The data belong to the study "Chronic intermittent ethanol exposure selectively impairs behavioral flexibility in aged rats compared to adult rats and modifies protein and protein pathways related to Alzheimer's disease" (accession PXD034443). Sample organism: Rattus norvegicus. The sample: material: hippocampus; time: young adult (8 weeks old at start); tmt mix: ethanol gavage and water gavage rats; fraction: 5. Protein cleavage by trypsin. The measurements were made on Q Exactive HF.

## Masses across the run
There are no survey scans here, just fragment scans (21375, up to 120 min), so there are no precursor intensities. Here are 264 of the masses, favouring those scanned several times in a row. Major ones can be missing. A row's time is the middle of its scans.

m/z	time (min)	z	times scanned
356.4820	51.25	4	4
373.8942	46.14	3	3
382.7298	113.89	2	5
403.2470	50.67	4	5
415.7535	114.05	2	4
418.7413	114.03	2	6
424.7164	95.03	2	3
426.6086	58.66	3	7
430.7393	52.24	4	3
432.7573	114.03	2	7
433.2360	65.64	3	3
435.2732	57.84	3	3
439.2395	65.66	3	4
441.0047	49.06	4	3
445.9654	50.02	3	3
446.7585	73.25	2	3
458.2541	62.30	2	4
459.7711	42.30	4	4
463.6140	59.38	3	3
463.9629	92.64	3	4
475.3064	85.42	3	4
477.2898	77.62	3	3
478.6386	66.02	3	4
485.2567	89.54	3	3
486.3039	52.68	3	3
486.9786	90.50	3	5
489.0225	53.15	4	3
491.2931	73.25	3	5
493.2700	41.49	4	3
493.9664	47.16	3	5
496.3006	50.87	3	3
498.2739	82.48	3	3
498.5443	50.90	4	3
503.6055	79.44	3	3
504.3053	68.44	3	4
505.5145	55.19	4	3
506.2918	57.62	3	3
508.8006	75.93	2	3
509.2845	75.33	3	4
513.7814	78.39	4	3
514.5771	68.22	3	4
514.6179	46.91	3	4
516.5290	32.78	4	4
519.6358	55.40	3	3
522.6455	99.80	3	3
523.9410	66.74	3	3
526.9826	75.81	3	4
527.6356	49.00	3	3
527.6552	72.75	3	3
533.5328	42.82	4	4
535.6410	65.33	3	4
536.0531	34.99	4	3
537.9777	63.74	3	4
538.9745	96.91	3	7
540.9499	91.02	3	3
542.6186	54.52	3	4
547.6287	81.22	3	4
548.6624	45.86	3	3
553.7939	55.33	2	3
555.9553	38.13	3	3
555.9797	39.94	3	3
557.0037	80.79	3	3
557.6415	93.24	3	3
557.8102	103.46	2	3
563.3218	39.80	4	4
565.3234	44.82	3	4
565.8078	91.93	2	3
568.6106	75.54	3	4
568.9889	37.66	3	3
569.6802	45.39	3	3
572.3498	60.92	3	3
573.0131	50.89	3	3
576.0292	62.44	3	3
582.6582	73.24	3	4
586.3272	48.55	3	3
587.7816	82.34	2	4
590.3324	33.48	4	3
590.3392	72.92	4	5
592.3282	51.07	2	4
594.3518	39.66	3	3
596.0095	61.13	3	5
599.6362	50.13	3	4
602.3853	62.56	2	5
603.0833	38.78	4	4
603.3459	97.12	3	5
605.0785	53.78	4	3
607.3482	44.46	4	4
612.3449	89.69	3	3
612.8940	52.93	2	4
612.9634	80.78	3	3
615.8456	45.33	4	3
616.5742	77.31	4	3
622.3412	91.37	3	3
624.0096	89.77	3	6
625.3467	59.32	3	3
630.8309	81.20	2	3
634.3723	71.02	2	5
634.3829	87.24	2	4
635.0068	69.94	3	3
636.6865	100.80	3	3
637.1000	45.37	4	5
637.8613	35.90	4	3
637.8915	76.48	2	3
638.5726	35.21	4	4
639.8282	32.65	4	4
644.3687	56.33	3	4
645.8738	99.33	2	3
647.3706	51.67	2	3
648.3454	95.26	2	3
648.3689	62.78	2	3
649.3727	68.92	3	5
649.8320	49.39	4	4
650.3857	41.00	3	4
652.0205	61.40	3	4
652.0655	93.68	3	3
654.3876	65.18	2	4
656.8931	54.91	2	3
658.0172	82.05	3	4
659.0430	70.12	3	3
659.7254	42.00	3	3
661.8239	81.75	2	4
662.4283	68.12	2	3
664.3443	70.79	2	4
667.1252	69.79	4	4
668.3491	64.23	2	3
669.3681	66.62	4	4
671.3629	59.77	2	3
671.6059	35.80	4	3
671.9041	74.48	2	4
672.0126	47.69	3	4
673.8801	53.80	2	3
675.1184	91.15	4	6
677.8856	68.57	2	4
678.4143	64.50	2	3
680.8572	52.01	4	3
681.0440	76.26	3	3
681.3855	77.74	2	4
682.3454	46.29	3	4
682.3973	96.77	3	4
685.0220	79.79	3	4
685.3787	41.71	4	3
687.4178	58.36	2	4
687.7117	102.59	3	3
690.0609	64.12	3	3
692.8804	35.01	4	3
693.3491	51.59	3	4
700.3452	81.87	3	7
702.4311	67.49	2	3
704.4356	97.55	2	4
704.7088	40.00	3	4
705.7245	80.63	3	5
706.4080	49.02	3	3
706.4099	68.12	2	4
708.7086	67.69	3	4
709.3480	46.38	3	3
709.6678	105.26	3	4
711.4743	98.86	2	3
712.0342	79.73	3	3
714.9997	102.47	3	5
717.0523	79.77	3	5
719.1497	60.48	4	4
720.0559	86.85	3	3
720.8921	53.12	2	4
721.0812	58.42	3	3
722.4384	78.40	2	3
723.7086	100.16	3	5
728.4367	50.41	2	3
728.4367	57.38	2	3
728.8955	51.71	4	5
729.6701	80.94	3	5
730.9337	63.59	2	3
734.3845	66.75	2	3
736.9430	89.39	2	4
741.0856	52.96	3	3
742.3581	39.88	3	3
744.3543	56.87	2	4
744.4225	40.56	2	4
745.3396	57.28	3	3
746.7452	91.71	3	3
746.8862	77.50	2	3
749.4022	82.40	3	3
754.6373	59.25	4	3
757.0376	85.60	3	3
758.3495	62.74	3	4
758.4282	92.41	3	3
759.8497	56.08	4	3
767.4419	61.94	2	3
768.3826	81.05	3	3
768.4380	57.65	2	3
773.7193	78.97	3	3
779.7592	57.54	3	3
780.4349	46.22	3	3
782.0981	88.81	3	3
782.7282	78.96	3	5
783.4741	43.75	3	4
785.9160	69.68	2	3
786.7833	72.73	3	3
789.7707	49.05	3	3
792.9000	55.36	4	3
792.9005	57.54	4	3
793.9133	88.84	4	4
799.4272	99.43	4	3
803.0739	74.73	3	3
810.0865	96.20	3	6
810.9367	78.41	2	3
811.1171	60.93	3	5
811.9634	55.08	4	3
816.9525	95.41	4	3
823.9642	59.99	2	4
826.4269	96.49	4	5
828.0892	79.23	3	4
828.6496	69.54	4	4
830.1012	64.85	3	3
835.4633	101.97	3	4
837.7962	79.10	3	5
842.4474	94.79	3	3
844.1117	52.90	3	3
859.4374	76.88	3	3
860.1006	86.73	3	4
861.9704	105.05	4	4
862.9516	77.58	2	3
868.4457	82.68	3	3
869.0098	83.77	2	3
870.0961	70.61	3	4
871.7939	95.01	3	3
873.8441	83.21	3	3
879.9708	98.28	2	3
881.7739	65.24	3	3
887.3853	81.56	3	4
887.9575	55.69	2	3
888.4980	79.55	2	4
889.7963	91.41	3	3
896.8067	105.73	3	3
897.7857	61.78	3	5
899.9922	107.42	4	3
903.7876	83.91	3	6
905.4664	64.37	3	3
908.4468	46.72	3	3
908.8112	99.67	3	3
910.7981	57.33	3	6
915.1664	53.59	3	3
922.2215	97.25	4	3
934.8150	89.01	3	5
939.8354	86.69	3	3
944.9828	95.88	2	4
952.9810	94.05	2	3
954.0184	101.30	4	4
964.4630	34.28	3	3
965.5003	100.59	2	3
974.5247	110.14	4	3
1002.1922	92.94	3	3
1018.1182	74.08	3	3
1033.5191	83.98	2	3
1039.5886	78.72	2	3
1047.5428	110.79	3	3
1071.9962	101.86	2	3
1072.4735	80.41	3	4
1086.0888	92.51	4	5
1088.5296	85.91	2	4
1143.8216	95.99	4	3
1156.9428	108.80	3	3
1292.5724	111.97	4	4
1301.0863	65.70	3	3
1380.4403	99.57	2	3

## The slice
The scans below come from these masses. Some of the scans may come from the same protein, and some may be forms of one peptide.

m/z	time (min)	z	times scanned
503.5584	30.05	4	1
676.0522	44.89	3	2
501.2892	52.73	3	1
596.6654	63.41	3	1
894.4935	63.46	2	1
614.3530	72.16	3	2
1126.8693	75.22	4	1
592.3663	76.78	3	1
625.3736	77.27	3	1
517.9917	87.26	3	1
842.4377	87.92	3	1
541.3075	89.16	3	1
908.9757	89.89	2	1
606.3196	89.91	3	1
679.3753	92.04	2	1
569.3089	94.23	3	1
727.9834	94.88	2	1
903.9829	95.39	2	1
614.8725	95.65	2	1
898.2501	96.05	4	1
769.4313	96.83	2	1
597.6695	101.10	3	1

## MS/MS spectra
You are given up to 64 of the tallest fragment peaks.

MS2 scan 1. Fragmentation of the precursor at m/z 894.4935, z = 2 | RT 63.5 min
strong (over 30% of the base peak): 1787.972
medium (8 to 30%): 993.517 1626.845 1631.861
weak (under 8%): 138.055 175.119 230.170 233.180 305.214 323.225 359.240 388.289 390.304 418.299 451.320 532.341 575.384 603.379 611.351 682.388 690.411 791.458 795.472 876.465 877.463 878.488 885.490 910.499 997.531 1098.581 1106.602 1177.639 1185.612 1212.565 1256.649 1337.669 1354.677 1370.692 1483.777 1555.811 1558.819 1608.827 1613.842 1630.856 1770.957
Peptide call: [TMTpro]-INASTSDLAC[Carbamidomethyl]K[TMTpro]
ID confidence: 99%
Labelled peaks: 305.214: tag ion, 390.304: a1, 418.299: b1, 451.320: y1, 532.341: b2, 575.384: a3, 603.379: b3, 611.351: y2, 682.388: y3, 690.411: b4, 791.458: b5, 795.472: y4, 878.488: b6, 885.490: precursor-H2O++, 910.499: y5, 993.517: b7, 997.531: y6, 1098.581: y7, 1106.602: b8, 1177.639: b9, 1185.612: y8, 1256.649: y9, 1337.669: b10, 1370.692: y10, 1787.972: precursor

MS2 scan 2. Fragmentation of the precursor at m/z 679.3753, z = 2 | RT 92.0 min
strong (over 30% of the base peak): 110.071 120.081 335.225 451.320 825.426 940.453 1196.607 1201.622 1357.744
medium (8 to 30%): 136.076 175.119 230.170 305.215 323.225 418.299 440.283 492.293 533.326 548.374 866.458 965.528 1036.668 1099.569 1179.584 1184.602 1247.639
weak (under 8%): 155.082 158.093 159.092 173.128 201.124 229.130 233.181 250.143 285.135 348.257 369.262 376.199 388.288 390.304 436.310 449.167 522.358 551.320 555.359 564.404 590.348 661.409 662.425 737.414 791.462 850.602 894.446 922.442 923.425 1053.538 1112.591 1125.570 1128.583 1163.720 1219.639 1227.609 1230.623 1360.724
Peptide call: [TMTpro]-LN[Deamidated]GFEVFAR
ID confidence: 99%
Labelled peaks: 120.081: F immonium, 158.093: y1-NH3, 175.119: y1, 229.130: y2-NH3, 305.215: tag ion, 376.199: y3-NH3, 390.304: a1, 418.299: b1, 449.167: N[Deamidated]GFE internal, 492.293: y4, 533.326: b2, 590.348: b3, 737.414: b4, 825.426: y7, 866.458: b5, 922.442: y8-H2O, 923.425: y8-NH3, 940.453: y8, 965.528: b6, 1112.591: b7, 1357.744: precursor

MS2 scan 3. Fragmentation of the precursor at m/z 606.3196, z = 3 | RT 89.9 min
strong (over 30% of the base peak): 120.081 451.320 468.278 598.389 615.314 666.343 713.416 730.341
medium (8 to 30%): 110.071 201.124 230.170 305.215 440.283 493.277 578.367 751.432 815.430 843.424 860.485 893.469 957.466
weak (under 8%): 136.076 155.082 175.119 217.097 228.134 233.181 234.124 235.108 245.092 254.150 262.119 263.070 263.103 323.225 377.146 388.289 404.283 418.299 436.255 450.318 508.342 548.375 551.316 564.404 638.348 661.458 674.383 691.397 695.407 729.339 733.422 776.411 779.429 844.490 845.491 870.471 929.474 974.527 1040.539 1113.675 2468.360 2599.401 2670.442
Peptide call: [TMTpro]-YM[Oxidation]DINFDFK[TMTpro]
ID confidence: 99%
Labelled peaks: 120.081: F immonium, 136.076: Y immonium, 228.134: IN internal, 234.124: NF-CO internal, 235.108: FD-CO internal, 262.119: NF internal, 263.070: M[Oxidation]D internal, 263.103: FD internal, 305.215: tag ion, 377.146: NFD internal, 440.283: a1, 451.320: y1, 468.278: b1, 551.316: b2-CH4SO, 598.389: y2, 615.314: b2, 666.343: b3-CH4SO, 695.407: y3-H2O, 713.416: y3, 730.341: b3, 779.429: b4-CH4SO, 815.430: a4, 843.424: b4, 860.485: y4, 893.469: b5-CH4SO, 929.474: a5, 957.466: b5, 974.527: y5, 1040.539: b6-CH4SO

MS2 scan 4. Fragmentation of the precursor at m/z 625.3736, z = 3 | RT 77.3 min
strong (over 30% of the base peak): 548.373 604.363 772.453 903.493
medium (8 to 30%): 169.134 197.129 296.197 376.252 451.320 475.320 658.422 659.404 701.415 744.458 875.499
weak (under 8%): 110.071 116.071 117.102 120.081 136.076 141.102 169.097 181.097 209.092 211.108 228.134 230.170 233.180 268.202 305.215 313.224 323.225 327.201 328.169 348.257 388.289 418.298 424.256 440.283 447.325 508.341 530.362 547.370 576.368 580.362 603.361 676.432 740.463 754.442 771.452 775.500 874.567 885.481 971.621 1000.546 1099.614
Peptide call: [TMTpro]-AVEPAMPVVQPK[TMTpro]
ID confidence: 99%
Labelled peaks: 141.102: PA-CO internal, 169.097: PA internal, 169.134: PV-CO internal, 197.129: PV internal, 228.134: VQ internal, 296.197: PVV internal, 305.215: tag ion, 327.201: VVQ internal, 328.169: MPV internal, 348.257: a1, 376.252: b1, 424.256: y9+++, 447.325: a2, 451.320: y1, 475.320: b2, 530.362: y2-H2O, 548.373: y2, 576.368: a3, 604.363: b3, 658.422: y3-H2O, 659.404: y3-NH3, 676.432: y3, 701.415: b4, 744.458: a5, 754.442: b5-H2O, 772.453: b5, 775.500: y4, 874.567: y5, 875.499: a6, 885.481: b6-H2O, 903.493: b6, 971.621: y6, 1000.546: b7, 1099.614: b8

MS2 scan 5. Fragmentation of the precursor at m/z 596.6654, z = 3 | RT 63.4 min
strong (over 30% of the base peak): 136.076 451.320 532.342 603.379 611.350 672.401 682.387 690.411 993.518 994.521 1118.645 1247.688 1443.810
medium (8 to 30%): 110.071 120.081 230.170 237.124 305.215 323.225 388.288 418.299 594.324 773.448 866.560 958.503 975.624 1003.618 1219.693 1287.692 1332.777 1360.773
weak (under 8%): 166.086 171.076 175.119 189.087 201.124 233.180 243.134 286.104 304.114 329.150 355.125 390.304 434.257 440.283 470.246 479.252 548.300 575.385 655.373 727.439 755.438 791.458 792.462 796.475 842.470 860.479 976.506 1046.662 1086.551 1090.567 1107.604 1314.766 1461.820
The same neutral mass as scan 1, in a different charge state and at about the same time. The peaks in common include scan 1's b2, b3, b4, b5, b7, y1, y2 and y3.
Peptide call: [TMTpro]-INASTSDLAC[Carbamidomethyl]K[TMTpro]
ID confidence: 99%
Labelled peaks: 171.076: ST-H2O internal, 189.087: ST internal, 286.104: TSD-H2O internal, 304.114: TSD internal, 305.215: tag ion, 390.304: a1, 418.299: b1, 451.320: y1, 532.342: b2, 575.385: a3, 594.324: y2-NH3, 603.379: b3, 611.350: y2, 672.401: b4-H2O, 682.387: y3, 690.411: b4, 773.448: b5-H2O, 791.458: b5, 860.479: b6-H2O, 993.518: b7

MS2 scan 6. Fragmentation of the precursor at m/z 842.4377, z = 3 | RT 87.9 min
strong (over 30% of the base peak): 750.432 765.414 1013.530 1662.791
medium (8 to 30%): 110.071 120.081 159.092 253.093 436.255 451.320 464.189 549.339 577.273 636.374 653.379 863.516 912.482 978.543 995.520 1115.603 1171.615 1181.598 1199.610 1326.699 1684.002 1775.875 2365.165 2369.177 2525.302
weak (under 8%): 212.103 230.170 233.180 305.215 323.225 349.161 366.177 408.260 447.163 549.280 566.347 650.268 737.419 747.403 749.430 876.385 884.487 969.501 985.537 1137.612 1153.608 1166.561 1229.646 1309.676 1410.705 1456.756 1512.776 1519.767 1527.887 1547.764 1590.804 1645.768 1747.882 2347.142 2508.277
Peptide call: [TMTpro]-MISEFTWPNHDLPSDK[TMTpro]
ID confidence: 99%
Labelled peaks: 110.071: H immonium, 120.081: F immonium, 159.092: W immonium, 212.103: PN internal, 253.093: HD internal, 305.215: tag ion, 349.161: PNH internal, 366.177: HDL internal, 408.260: a1, 436.255: b1, 451.320: y1, 464.189: PNHD internal, 549.339: b2, 566.347: y2, 577.273: PNHDL internal, 636.374: b3, 653.379: y3, 737.419: a4, 747.403: b4-H2O, 750.432: y4, 765.414: b4, 863.516: y5, 884.487: a5, 912.482: b5, 978.543: y6, 985.537: a6, 995.520: b6-H2O, 1013.530: b6, 1115.603: y7, 1171.615: a7, 1181.598: b7-H2O, 1199.610: b7, 1229.646: y8, 1309.676: y9-NH3, 1326.699: y9, 1410.705: b9, 1512.776: y10, 1519.767: a10, 1547.764: b10, 1645.768: b11-NH3, 1662.791: b11, 1747.882: a12, 1775.875: b12, 2525.302: precursor

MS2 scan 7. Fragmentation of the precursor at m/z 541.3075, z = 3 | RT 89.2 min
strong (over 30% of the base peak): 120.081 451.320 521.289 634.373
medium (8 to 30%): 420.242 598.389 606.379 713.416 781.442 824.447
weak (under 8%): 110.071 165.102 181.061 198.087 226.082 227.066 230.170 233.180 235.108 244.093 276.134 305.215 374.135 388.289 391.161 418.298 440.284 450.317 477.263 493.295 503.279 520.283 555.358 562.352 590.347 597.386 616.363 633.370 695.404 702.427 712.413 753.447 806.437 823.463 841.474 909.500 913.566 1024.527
Peptide call: [TMTpro]-DTLFQDFK[TMTpro]
ID confidence: 99%
Labelled peaks: 120.081: F immonium, 244.093: QD internal, 276.134: FQ internal, 305.215: tag ion, 391.161: FQD internal, 420.242: b1, 451.320: y1, 493.295: a2, 503.279: b2-H2O, 521.289: b2, 598.389: y2, 606.379: a3, 616.363: b3-H2O, 634.373: b3, 695.404: y3-H2O, 713.416: y3, 753.447: a4, 781.442: b4, 823.463: y4-H2O, 824.447: y4-NH3, 841.474: y4, 909.500: b5, 1024.527: b6

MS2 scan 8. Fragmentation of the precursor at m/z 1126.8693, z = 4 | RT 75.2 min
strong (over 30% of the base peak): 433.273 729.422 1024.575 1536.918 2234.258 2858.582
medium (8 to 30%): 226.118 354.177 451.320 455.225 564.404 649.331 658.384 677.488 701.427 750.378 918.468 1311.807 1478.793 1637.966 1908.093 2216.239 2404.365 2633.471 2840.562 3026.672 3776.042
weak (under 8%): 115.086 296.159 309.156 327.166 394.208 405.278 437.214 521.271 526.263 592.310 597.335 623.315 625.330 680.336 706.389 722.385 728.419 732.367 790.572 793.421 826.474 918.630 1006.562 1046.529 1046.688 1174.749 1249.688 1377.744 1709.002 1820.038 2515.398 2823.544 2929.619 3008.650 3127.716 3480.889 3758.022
Peptide call: [TMTpro]-QPQAPPTPQQTPAPQTQGLPTQAQATPQHQQQLLLK[TMTpro]
ID confidence: 99%
Labelled peaks: 226.118: PQ internal, 296.159: PPT internal, 309.156: TPQ-H2O internal, 327.166: TPQ internal, 354.177: PQQ internal, 394.208: PQAP internal, 405.278: a1, 433.273: b1, 451.320: y1, 455.225: TPQQ internal, 521.271: PPTPQ internal, 526.263: PTQAQ internal, 564.404: y2, 592.310: PQAPPT internal, 623.315: PQQTPA internal, 625.330: PQTQGL internal, 649.331: PPTPQQ internal, 658.384: b3, 677.488: y3, 701.427: a4, 729.422: b4, 790.572: y4, 826.474: b5, 918.630: y5, 1006.562: b7-H2O, 1024.575: b7, 1046.688: y6, 1174.749: y7, 1249.688: b9, 1311.807: y8, 1377.744: b10, 1478.793: b11, 1536.918: y10, 1637.966: y11, 1709.002: y12, 1820.038: y13-NH3, 1908.093: y14, 2216.239: y17-H2O, 2234.258: y17, 2404.365: y19, 2515.398: y20-NH3, 2633.471: y21, 2840.562: y23-H2O, 2858.582: y23, 2929.619: y24, 3008.650: y25-H2O, 3026.672: y25, 3127.716: y26, 3480.889: y29, 3758.022: y32-H2O, 3776.042: y32

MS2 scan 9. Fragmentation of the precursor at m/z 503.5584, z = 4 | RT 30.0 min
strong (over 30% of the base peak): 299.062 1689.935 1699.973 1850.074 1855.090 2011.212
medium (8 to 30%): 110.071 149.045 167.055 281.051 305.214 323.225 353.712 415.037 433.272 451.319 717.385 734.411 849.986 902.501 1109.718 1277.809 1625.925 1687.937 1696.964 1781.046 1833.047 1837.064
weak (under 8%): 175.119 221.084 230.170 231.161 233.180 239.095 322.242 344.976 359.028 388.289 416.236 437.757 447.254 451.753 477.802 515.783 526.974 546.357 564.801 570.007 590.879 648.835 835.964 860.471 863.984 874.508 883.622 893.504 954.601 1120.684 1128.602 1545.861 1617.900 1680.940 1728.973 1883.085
Peptide call: [TMTpro]-RGSEPAPEK[TMTpro]K[TMTpro]
ID confidence: 90%
Labelled peaks: 231.161: b1++, 305.214: tag ion, 416.236: b5++, 451.319: y1, 451.753: b6++, 546.357: y4-H2O++, 564.801: b8++, 590.879: y5++, 717.385: b4-NH3, 734.411: b4, 874.508: a6, 883.622: y2, 902.501: b6, 1109.718: y4, 1128.602: b8, 1277.809: y6, 2011.212: precursor

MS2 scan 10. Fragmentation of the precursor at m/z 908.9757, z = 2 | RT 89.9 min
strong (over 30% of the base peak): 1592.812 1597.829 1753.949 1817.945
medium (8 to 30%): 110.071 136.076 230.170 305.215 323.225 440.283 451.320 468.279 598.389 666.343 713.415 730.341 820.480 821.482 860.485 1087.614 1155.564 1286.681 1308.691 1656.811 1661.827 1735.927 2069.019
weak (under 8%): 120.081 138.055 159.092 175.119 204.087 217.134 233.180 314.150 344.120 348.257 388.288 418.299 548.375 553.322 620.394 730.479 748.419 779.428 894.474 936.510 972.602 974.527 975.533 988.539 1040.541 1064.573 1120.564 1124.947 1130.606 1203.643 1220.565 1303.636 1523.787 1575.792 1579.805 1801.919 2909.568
Same neutral mass as scan 3, at another charge and at about the same time. Shared peaks include that scan's b1, b3, y1, y2, y3, y4 and y5.
Peptide call: [TMTpro]-YM[Oxidation]DINFDFK[TMTpro]
ID confidence: 95%
Other possibilities: [TMTpro]-YM[Oxidation]DVQFDFK[TMTpro] [5%]
Different peptides fit this precursor.
Labelled peaks (first sequence): 120.081: F immonium, 136.076: Y immonium, 305.215: tag ion, 440.283: a1, 451.320: y1, 468.279: b1, 598.389: y2, 666.343: b3-CH4SO, 713.415: y3, 730.341: b3, 779.428: b4-CH4SO, 860.485: y4, 974.527: y5, 1040.541: b6-CH4SO, 1087.614: y6, 1155.564: b7-CH4SO

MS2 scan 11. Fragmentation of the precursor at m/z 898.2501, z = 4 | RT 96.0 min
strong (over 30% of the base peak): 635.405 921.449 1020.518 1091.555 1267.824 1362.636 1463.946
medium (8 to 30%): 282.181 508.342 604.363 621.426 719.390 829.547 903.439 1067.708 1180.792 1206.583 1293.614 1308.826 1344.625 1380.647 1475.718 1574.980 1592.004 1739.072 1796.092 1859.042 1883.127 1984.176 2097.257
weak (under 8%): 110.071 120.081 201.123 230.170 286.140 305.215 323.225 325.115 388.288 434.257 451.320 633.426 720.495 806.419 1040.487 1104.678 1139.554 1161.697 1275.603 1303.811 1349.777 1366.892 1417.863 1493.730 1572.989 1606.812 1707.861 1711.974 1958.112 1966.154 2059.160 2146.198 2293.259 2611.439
Peptide call: [TMTpro]-EGLDSDVADSSILTSGFQPVSIK[TMTpro]PSK[TMTpro]
ID confidence: 99%
Labelled peaks: 120.081: F immonium, 201.123: SI internal, 286.140: GLD internal, 305.215: tag ion, 434.257: b1, 451.320: y1, 604.363: b3, 633.426: SIK[TMTpro] internal, 635.405: y3, 719.390: b4, 806.419: b5, 829.547: PVSIK[TMTpro] internal, 903.439: b6-H2O, 921.449: b6, 1020.518: b7, 1067.708: y4, 1091.555: b8, 1180.792: y5, 1206.583: b9, 1267.824: y6, 1275.603: b10-H2O, 1293.614: b10, 1362.636: b11-H2O, 1366.892: y7, 1380.647: b11, 1463.946: y8, 1475.718: b12-H2O, 1493.730: b12, 1574.980: y9-NH3, 1592.004: y9, 1606.812: b13, 1707.861: b14, 1739.072: y10, 1796.092: y11, 1883.127: y12, 1966.154: y13-H2O, 1984.176: y13, 2097.257: y14

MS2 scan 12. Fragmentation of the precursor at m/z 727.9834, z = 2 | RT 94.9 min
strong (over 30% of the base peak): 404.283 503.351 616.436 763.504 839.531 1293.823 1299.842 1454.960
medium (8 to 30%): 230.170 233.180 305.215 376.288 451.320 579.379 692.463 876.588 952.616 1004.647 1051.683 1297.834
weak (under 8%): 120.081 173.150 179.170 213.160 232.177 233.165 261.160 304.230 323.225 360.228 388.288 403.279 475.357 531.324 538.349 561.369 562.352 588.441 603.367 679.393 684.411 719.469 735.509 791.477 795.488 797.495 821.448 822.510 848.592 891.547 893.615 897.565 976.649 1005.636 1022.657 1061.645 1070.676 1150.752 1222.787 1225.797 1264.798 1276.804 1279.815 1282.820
Peptide call: [TMTpro]-VVLFLQK[TMTpro]
ID confidence: 99%
Labelled peaks: 120.081: F immonium, 213.160: VL internal, 233.165: LF-CO internal, 261.160: LF internal, 305.215: tag ion, 360.228: VLF internal, 376.288: a1, 404.283: b1, 451.320: y1, 475.357: a2, 503.351: b2, 561.369: y2-H2O, 562.352: y2-NH3, 579.379: y2, 588.441: a3, 616.436: b3, 692.463: y3, 719.469: precursor-NH3++, 735.509: a4, 763.504: b4, 822.510: y4-NH3, 839.531: y4, 848.592: a5, 876.588: b5, 952.616: y5, 976.649: a6, 1004.647: b6, 1051.683: y6, 1454.960: precursor

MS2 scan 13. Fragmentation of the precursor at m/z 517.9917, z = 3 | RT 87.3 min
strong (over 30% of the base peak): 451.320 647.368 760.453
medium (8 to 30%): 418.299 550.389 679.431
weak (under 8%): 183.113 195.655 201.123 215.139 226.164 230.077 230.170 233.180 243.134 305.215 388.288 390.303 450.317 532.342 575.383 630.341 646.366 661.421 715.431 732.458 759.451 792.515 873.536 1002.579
Peptide call: [TMTpro]-INDIIEVK[TMTpro]
ID confidence: 99%
Labelled peaks: 215.139: IE-CO internal, 226.164: y1++, 230.077: ND internal, 243.134: IE internal, 305.215: tag ion, 390.303: a1, 418.299: b1, 451.320: y1, 532.342: b2, 550.389: y2, 630.341: b3-NH3, 647.368: b3, 661.421: y3-H2O, 679.431: y3, 732.458: a4, 760.453: b4, 792.515: y4, 873.536: b5, 1002.579: b6

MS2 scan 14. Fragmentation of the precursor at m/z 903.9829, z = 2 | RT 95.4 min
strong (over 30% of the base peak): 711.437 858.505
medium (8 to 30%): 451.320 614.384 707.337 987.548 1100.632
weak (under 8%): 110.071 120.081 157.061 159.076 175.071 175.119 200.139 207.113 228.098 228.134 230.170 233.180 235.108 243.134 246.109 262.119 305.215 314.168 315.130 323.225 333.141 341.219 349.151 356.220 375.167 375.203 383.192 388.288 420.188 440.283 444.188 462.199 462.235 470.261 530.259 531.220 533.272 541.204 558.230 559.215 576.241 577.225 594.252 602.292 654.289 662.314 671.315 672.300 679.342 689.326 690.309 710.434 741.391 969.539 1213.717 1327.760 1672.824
Peptide call: SSASFNIIEFPYK[TMTpro]
ID confidence: 99%
Labelled peaks: 120.081: F immonium, 157.061: b2-H2O, 159.076: SA internal, 175.071: b2, 200.139: NI-CO internal, 207.113: SF-CO internal, 228.098: b3-H2O, 228.134: NI internal, 235.108: SF internal, 243.134: IE internal, 246.109: b3, 262.119: FN internal, 305.215: tag ion, 315.130: b4-H2O, 333.141: b4, 341.219: NII internal, 349.151: SFN internal, 356.220: IIE internal, 375.203: FNI internal, 420.188: ASFN internal, 451.320: y1, 462.199: b5-H2O, 462.235: SFNI internal, 470.261: NIIE internal, 576.241: b6-H2O, 577.225: b6-NH3, 594.252: b6, 614.384: y2, 679.342: a7, 689.326: b7-H2O, 690.309: b7-NH3, 707.337: b7, 711.437: y3, 858.505: y4, 969.539: y5-H2O, 987.548: y5, 1100.632: y6, 1213.717: y7, 1327.760: y8

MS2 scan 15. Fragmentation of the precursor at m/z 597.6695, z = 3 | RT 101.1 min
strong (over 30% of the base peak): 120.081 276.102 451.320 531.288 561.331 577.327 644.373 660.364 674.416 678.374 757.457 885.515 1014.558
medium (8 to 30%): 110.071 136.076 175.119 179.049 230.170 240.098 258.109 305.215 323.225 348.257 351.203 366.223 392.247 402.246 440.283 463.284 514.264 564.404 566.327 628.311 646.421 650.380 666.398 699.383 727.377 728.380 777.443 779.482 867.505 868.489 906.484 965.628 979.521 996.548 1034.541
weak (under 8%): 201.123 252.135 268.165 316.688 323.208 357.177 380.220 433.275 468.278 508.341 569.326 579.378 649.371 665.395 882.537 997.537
Peptide call: [TMTpro]-SANTVEQILENLR
ID confidence: 99%
Labelled peaks: 175.119: y1, 201.123: TV internal, 240.098: EQ-H2O internal, 258.109: EQ internal, 305.215: tag ion, 357.177: VEQ internal, 392.247: b1, 402.246: y3, 463.284: b2, 514.264: y4-NH3, 531.288: y4, 577.327: b3, 644.373: y5, 650.380: a4, 660.364: b4-H2O, 678.374: b4, 757.457: y6, 777.443: b5, 867.505: y7-H2O, 868.489: y7-NH3, 885.515: y7, 906.484: b6, 996.548: y8-H2O, 997.537: y8-NH3, 1014.558: y8, 1034.541: b7

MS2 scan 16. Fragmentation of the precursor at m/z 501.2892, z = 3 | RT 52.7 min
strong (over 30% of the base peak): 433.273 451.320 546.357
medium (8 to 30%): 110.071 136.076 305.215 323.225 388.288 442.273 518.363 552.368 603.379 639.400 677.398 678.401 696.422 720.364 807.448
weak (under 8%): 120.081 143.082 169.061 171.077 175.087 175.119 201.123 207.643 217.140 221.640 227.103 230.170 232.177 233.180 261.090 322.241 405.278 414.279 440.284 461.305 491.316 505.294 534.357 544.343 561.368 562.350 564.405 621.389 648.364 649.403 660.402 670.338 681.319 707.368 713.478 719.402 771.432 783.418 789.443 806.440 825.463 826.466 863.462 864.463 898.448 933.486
Peptide call: [TMTpro]-QLMEGSTK[TMTpro]
ID confidence: 99%
Labelled peaks: 261.090: ME internal, 305.215: tag ion, 405.278: a1, 433.273: b1, 451.320: y1, 518.363: a2, 534.357: y2-H2O, 546.357: b2, 552.368: y2, 621.389: y3-H2O, 639.400: y3, 649.403: a3, 677.398: b3, 696.422: y4, 806.440: b4, 807.448: y5-H2O, 825.463: y5, 863.462: b5

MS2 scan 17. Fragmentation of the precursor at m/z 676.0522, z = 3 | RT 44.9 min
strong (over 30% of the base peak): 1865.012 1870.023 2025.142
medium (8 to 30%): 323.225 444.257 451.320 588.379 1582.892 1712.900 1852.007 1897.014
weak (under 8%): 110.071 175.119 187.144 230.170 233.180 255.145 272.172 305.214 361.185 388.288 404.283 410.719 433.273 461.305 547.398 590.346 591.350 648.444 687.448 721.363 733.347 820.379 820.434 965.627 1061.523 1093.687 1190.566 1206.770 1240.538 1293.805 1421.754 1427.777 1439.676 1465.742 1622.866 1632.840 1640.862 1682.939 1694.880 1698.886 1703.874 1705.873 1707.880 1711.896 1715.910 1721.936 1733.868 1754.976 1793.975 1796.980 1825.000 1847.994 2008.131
Peptide call: [TMTpro]-VK[TMTpro]EQLSSSDTAPR
ID confidence: 99%
Labelled peaks: 175.119: y1, 255.145: y2-NH3, 272.172: y2, 305.214: tag ion, 404.283: b1, 444.257: y4, 733.347: y7, 820.379: y8, 965.627: b3, 1061.523: y10, 1093.687: b4, 1190.566: y11, 1206.770: b5, 1293.805: b6, 1582.892: b9, 1622.866: y12, 1754.976: b11

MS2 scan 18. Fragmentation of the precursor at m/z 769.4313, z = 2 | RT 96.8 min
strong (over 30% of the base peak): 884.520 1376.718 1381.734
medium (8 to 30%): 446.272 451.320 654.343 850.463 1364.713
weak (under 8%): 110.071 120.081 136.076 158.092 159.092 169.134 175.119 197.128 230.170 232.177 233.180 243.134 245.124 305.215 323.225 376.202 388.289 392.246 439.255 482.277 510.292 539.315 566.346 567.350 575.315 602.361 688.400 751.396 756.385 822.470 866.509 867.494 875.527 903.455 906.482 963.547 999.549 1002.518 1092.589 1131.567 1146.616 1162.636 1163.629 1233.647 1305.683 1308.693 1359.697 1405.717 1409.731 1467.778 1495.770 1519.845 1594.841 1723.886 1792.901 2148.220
Peptide call: [TMTpro]-SFDPVLEALSR
ID confidence: 99%
Labelled peaks: 120.081: F immonium, 158.092: y1-NH3, 169.134: PV-CO internal, 175.119: y1, 197.128: PV internal, 243.134: LE internal, 245.124: y2-NH3, 305.215: tag ion, 392.246: b1, 439.255: PVLE internal, 446.272: y4, 510.292: PVLEA internal, 539.315: b2, 575.315: y5, 654.343: b3, 688.400: y6, 751.396: b4, 822.470: a5, 850.463: b5, 866.509: y8-H2O, 867.494: y8-NH3, 884.520: y8, 963.547: b6, 999.549: y9, 1092.589: b7, 1146.616: y10, 1163.629: b8

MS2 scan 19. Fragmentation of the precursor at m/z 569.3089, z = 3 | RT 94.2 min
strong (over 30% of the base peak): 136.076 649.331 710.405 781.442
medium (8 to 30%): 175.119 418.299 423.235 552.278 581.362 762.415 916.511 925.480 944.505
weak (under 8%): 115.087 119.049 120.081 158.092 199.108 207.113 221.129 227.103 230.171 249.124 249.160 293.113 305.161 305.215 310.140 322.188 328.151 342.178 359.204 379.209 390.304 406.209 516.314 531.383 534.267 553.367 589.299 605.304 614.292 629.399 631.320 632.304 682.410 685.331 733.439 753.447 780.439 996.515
Peptide call: [TMTpro]-LYEAYLPETFR
ID confidence: 99%
Labelled peaks: 120.081: F immonium, 136.076: Y immonium, 158.092: y1-NH3, 175.119: y1, 199.108: PE-CO internal, 221.129: TF-CO internal, 227.103: PE internal, 249.124: TF internal, 293.113: YE internal, 305.161: y2-NH3, 305.215: tag ion, 310.140: PET-H2O internal, 322.188: y2, 328.151: PET internal, 390.304: a1, 406.209: y3-NH3, 418.299: b1, 423.235: y3, 534.267: y4-H2O, 552.278: y4, 553.367: a2, 581.362: b2, 631.320: y5-H2O, 632.304: y5-NH3, 649.331: y5, 682.410: a3, 710.405: b3, 753.447: a4, 762.415: y6, 781.442: b4, 916.511: a5, 925.480: y7, 944.505: b5, 996.515: y8

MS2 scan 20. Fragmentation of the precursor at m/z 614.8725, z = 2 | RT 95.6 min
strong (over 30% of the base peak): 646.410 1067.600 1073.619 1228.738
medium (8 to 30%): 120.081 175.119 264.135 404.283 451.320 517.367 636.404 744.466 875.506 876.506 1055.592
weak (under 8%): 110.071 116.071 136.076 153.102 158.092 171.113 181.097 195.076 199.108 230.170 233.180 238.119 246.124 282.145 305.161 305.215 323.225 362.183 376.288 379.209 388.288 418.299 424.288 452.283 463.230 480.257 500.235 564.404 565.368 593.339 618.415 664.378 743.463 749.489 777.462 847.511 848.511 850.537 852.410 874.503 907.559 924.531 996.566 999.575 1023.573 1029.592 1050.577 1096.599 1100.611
Peptide call: [TMTpro]-FLALTGFR
ID confidence: 90%
Labelled peaks: 120.081: F immonium, 158.092: y1-NH3, 175.119: y1, 305.161: y2-NH3, 305.215: tag ion, 362.183: y3-NH3, 379.209: y3, 424.288: a1, 452.283: b1, 463.230: y4-NH3, 480.257: y4, 565.368: b2, 593.339: y5, 636.404: b3, 664.378: y6, 749.489: b4, 777.462: y7, 850.537: b5, 907.559: b6, 1228.738: precursor

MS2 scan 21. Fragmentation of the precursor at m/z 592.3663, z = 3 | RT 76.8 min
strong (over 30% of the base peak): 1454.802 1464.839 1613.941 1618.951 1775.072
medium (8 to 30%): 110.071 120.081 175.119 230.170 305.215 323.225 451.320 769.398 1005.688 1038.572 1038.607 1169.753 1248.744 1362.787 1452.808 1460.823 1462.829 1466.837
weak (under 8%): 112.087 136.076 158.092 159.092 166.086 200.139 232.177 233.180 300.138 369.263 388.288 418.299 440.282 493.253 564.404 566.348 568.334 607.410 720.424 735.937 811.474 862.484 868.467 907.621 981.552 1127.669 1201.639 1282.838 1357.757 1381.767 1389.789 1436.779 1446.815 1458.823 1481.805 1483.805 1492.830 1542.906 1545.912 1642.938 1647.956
Peptide call: [TMTpro]-K[TMTpro]GLVYIFNGR
ID confidence: 90%
Labelled peaks: 112.087: R-NH3 immonium, 120.081: F immonium, 136.076: Y immonium, 158.092: y1-NH3, 175.119: y1, 305.215: tag ion, 369.263: b1++, 493.253: y4, 769.398: y6, 868.467: y7, 907.621: b3, 981.552: y8, 1038.572: y9, 1169.753: b5, 1282.838: b6, 1775.072: precursor

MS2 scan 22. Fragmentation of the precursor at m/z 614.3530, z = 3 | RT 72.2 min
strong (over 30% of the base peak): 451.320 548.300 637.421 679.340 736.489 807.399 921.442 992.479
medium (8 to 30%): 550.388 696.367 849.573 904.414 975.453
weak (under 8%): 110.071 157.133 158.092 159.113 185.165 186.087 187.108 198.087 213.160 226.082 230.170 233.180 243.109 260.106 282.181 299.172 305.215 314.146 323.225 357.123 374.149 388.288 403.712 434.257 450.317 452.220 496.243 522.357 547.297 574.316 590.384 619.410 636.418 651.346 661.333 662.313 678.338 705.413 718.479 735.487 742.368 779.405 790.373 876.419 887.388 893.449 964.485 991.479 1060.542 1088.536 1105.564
Peptide call: [TMTpro]-ENMQNAIVSVK[TMTpro]
ID confidence: 99%
Labelled peaks: 158.092: NA-CO internal, 159.113: VS-CO internal, 185.165: IV-CO internal, 186.087: NA internal, 187.108: VS internal, 213.160: IV internal, 243.109: QN internal, 260.106: MQ internal, 299.172: NAI internal, 305.215: tag ion, 314.146: QNA internal, 374.149: NMQ internal, 434.257: b1, 451.320: y1, 548.300: b2, 550.388: y2, 619.410: y3-H2O, 637.421: y3, 651.346: a3, 661.333: b3-H2O, 662.313: b3-NH3, 679.340: b3, 718.479: y4-H2O, 736.489: y4, 779.405: a4, 790.373: b4-NH3, 807.399: b4, 849.573: y5, 893.449: a5, 904.414: b5-NH3, 921.442: b5, 964.485: a6, 975.453: b6-NH3, 992.479: b6, 1088.536: b7-NH3, 1105.564: b7

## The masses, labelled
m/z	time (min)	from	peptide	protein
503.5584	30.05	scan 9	[TMTpro]-RGSEPAPEK[TMTpro]K[TMTpro]	Smap2
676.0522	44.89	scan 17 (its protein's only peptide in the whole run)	[TMTpro]-VK[TMTpro]EQLSSSDTAPR	Bmal1 (rests on one peptide)
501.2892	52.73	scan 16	[TMTpro]-QLMEGSTK[TMTpro]	Hibch
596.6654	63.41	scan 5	[TMTpro]-INASTSDLAC[Carbamidomethyl]K[TMTpro]	Unc5a
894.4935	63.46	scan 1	[TMTpro]-INASTSDLAC[Carbamidomethyl]K[TMTpro]	Unc5a
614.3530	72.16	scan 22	[TMTpro]-ENMQNAIVSVK[TMTpro]	Plcl1
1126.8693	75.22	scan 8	[TMTpro]-QPQAPPTPQQTPAPQTQGLPTQAQATPQHQQQLLLK[TMTpro]	Aak1
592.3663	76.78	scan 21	[TMTpro]-K[TMTpro]GLVYIFNGR	Itgav
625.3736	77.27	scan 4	[TMTpro]-AVEPAMPVVQPK[TMTpro]	Cc2d1a
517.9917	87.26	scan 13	[TMTpro]-INDIIEVK[TMTpro]	Myo1d
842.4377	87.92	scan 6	[TMTpro]-MISEFTWPNHDLPSDK[TMTpro]	Myo1d
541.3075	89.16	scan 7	[TMTpro]-DTLFQDFK[TMTpro]	Myo1d
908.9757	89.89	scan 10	[TMTpro]-YM[Oxidation]DINFDFK[TMTpro]	Myo1d
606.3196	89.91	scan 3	[TMTpro]-YM[Oxidation]DINFDFK[TMTpro]	Myo1d
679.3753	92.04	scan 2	[TMTpro]-LN[Deamidated]GFEVFAR	Itgav
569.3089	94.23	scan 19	[TMTpro]-LYEAYLPETFR	Smap2
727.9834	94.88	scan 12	[TMTpro]-VVLFLQK[TMTpro]	Myo1d
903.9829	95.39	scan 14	SSASFNIIEFPYK[TMTpro]	Itgav
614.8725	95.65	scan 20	[TMTpro]-FLALTGFR	Hibch
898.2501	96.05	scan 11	[TMTpro]-EGLDSDVADSSILTSGFQPVSIK[TMTpro]PSK[TMTpro]	Unc5a
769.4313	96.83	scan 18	[TMTpro]-SFDPVLEALSR	Cc2d1a
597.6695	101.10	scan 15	[TMTpro]-SANTVEQILENLR	Hibch

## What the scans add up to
- Scans 1, 5 and 11: 2 peptides of Netrin receptor UNC5A (Unc5a, O08721). These scans cover residues 388-413 and 753-763 of its 898 residues.
- Scans 2, 14 and 21: 3 peptides of Integrin subunit alpha V (Itgav, F1LZX9). These scans cover residues 361-369, 400-409 and 947-959 of its 1043 residues.
- Scans 3, 6, 7, 10, 12 and 13: 5 peptides of Unconventional myosin-Id (Myo1d, Q63357). These scans cover residues 165-173, 359-366, 525-532, 641-656 and 701-707 of its 1006 residues.
- Scans 4 and 18: 2 peptides of Coiled-coil and C2 domain-containing protein 1A (Cc2d1a, Q66HA5). These scans cover residues 115-126 and 284-294 of its 941 residues.
- Scans 9 and 19: 2 peptides of Small ArfGAP2 (Smap2, A0A8J8XM71). These scans cover residues 92-102 and 154-163 of its 439 residues.
- Scans 15, 16 and 20: 3 peptides of 3-hydroxyisobutyryl-CoA hydrolase, mitochondrial (Hibch, Q5XIE6). These scans cover residues 193-200, 272-284 and 312-319 of its 385 residues.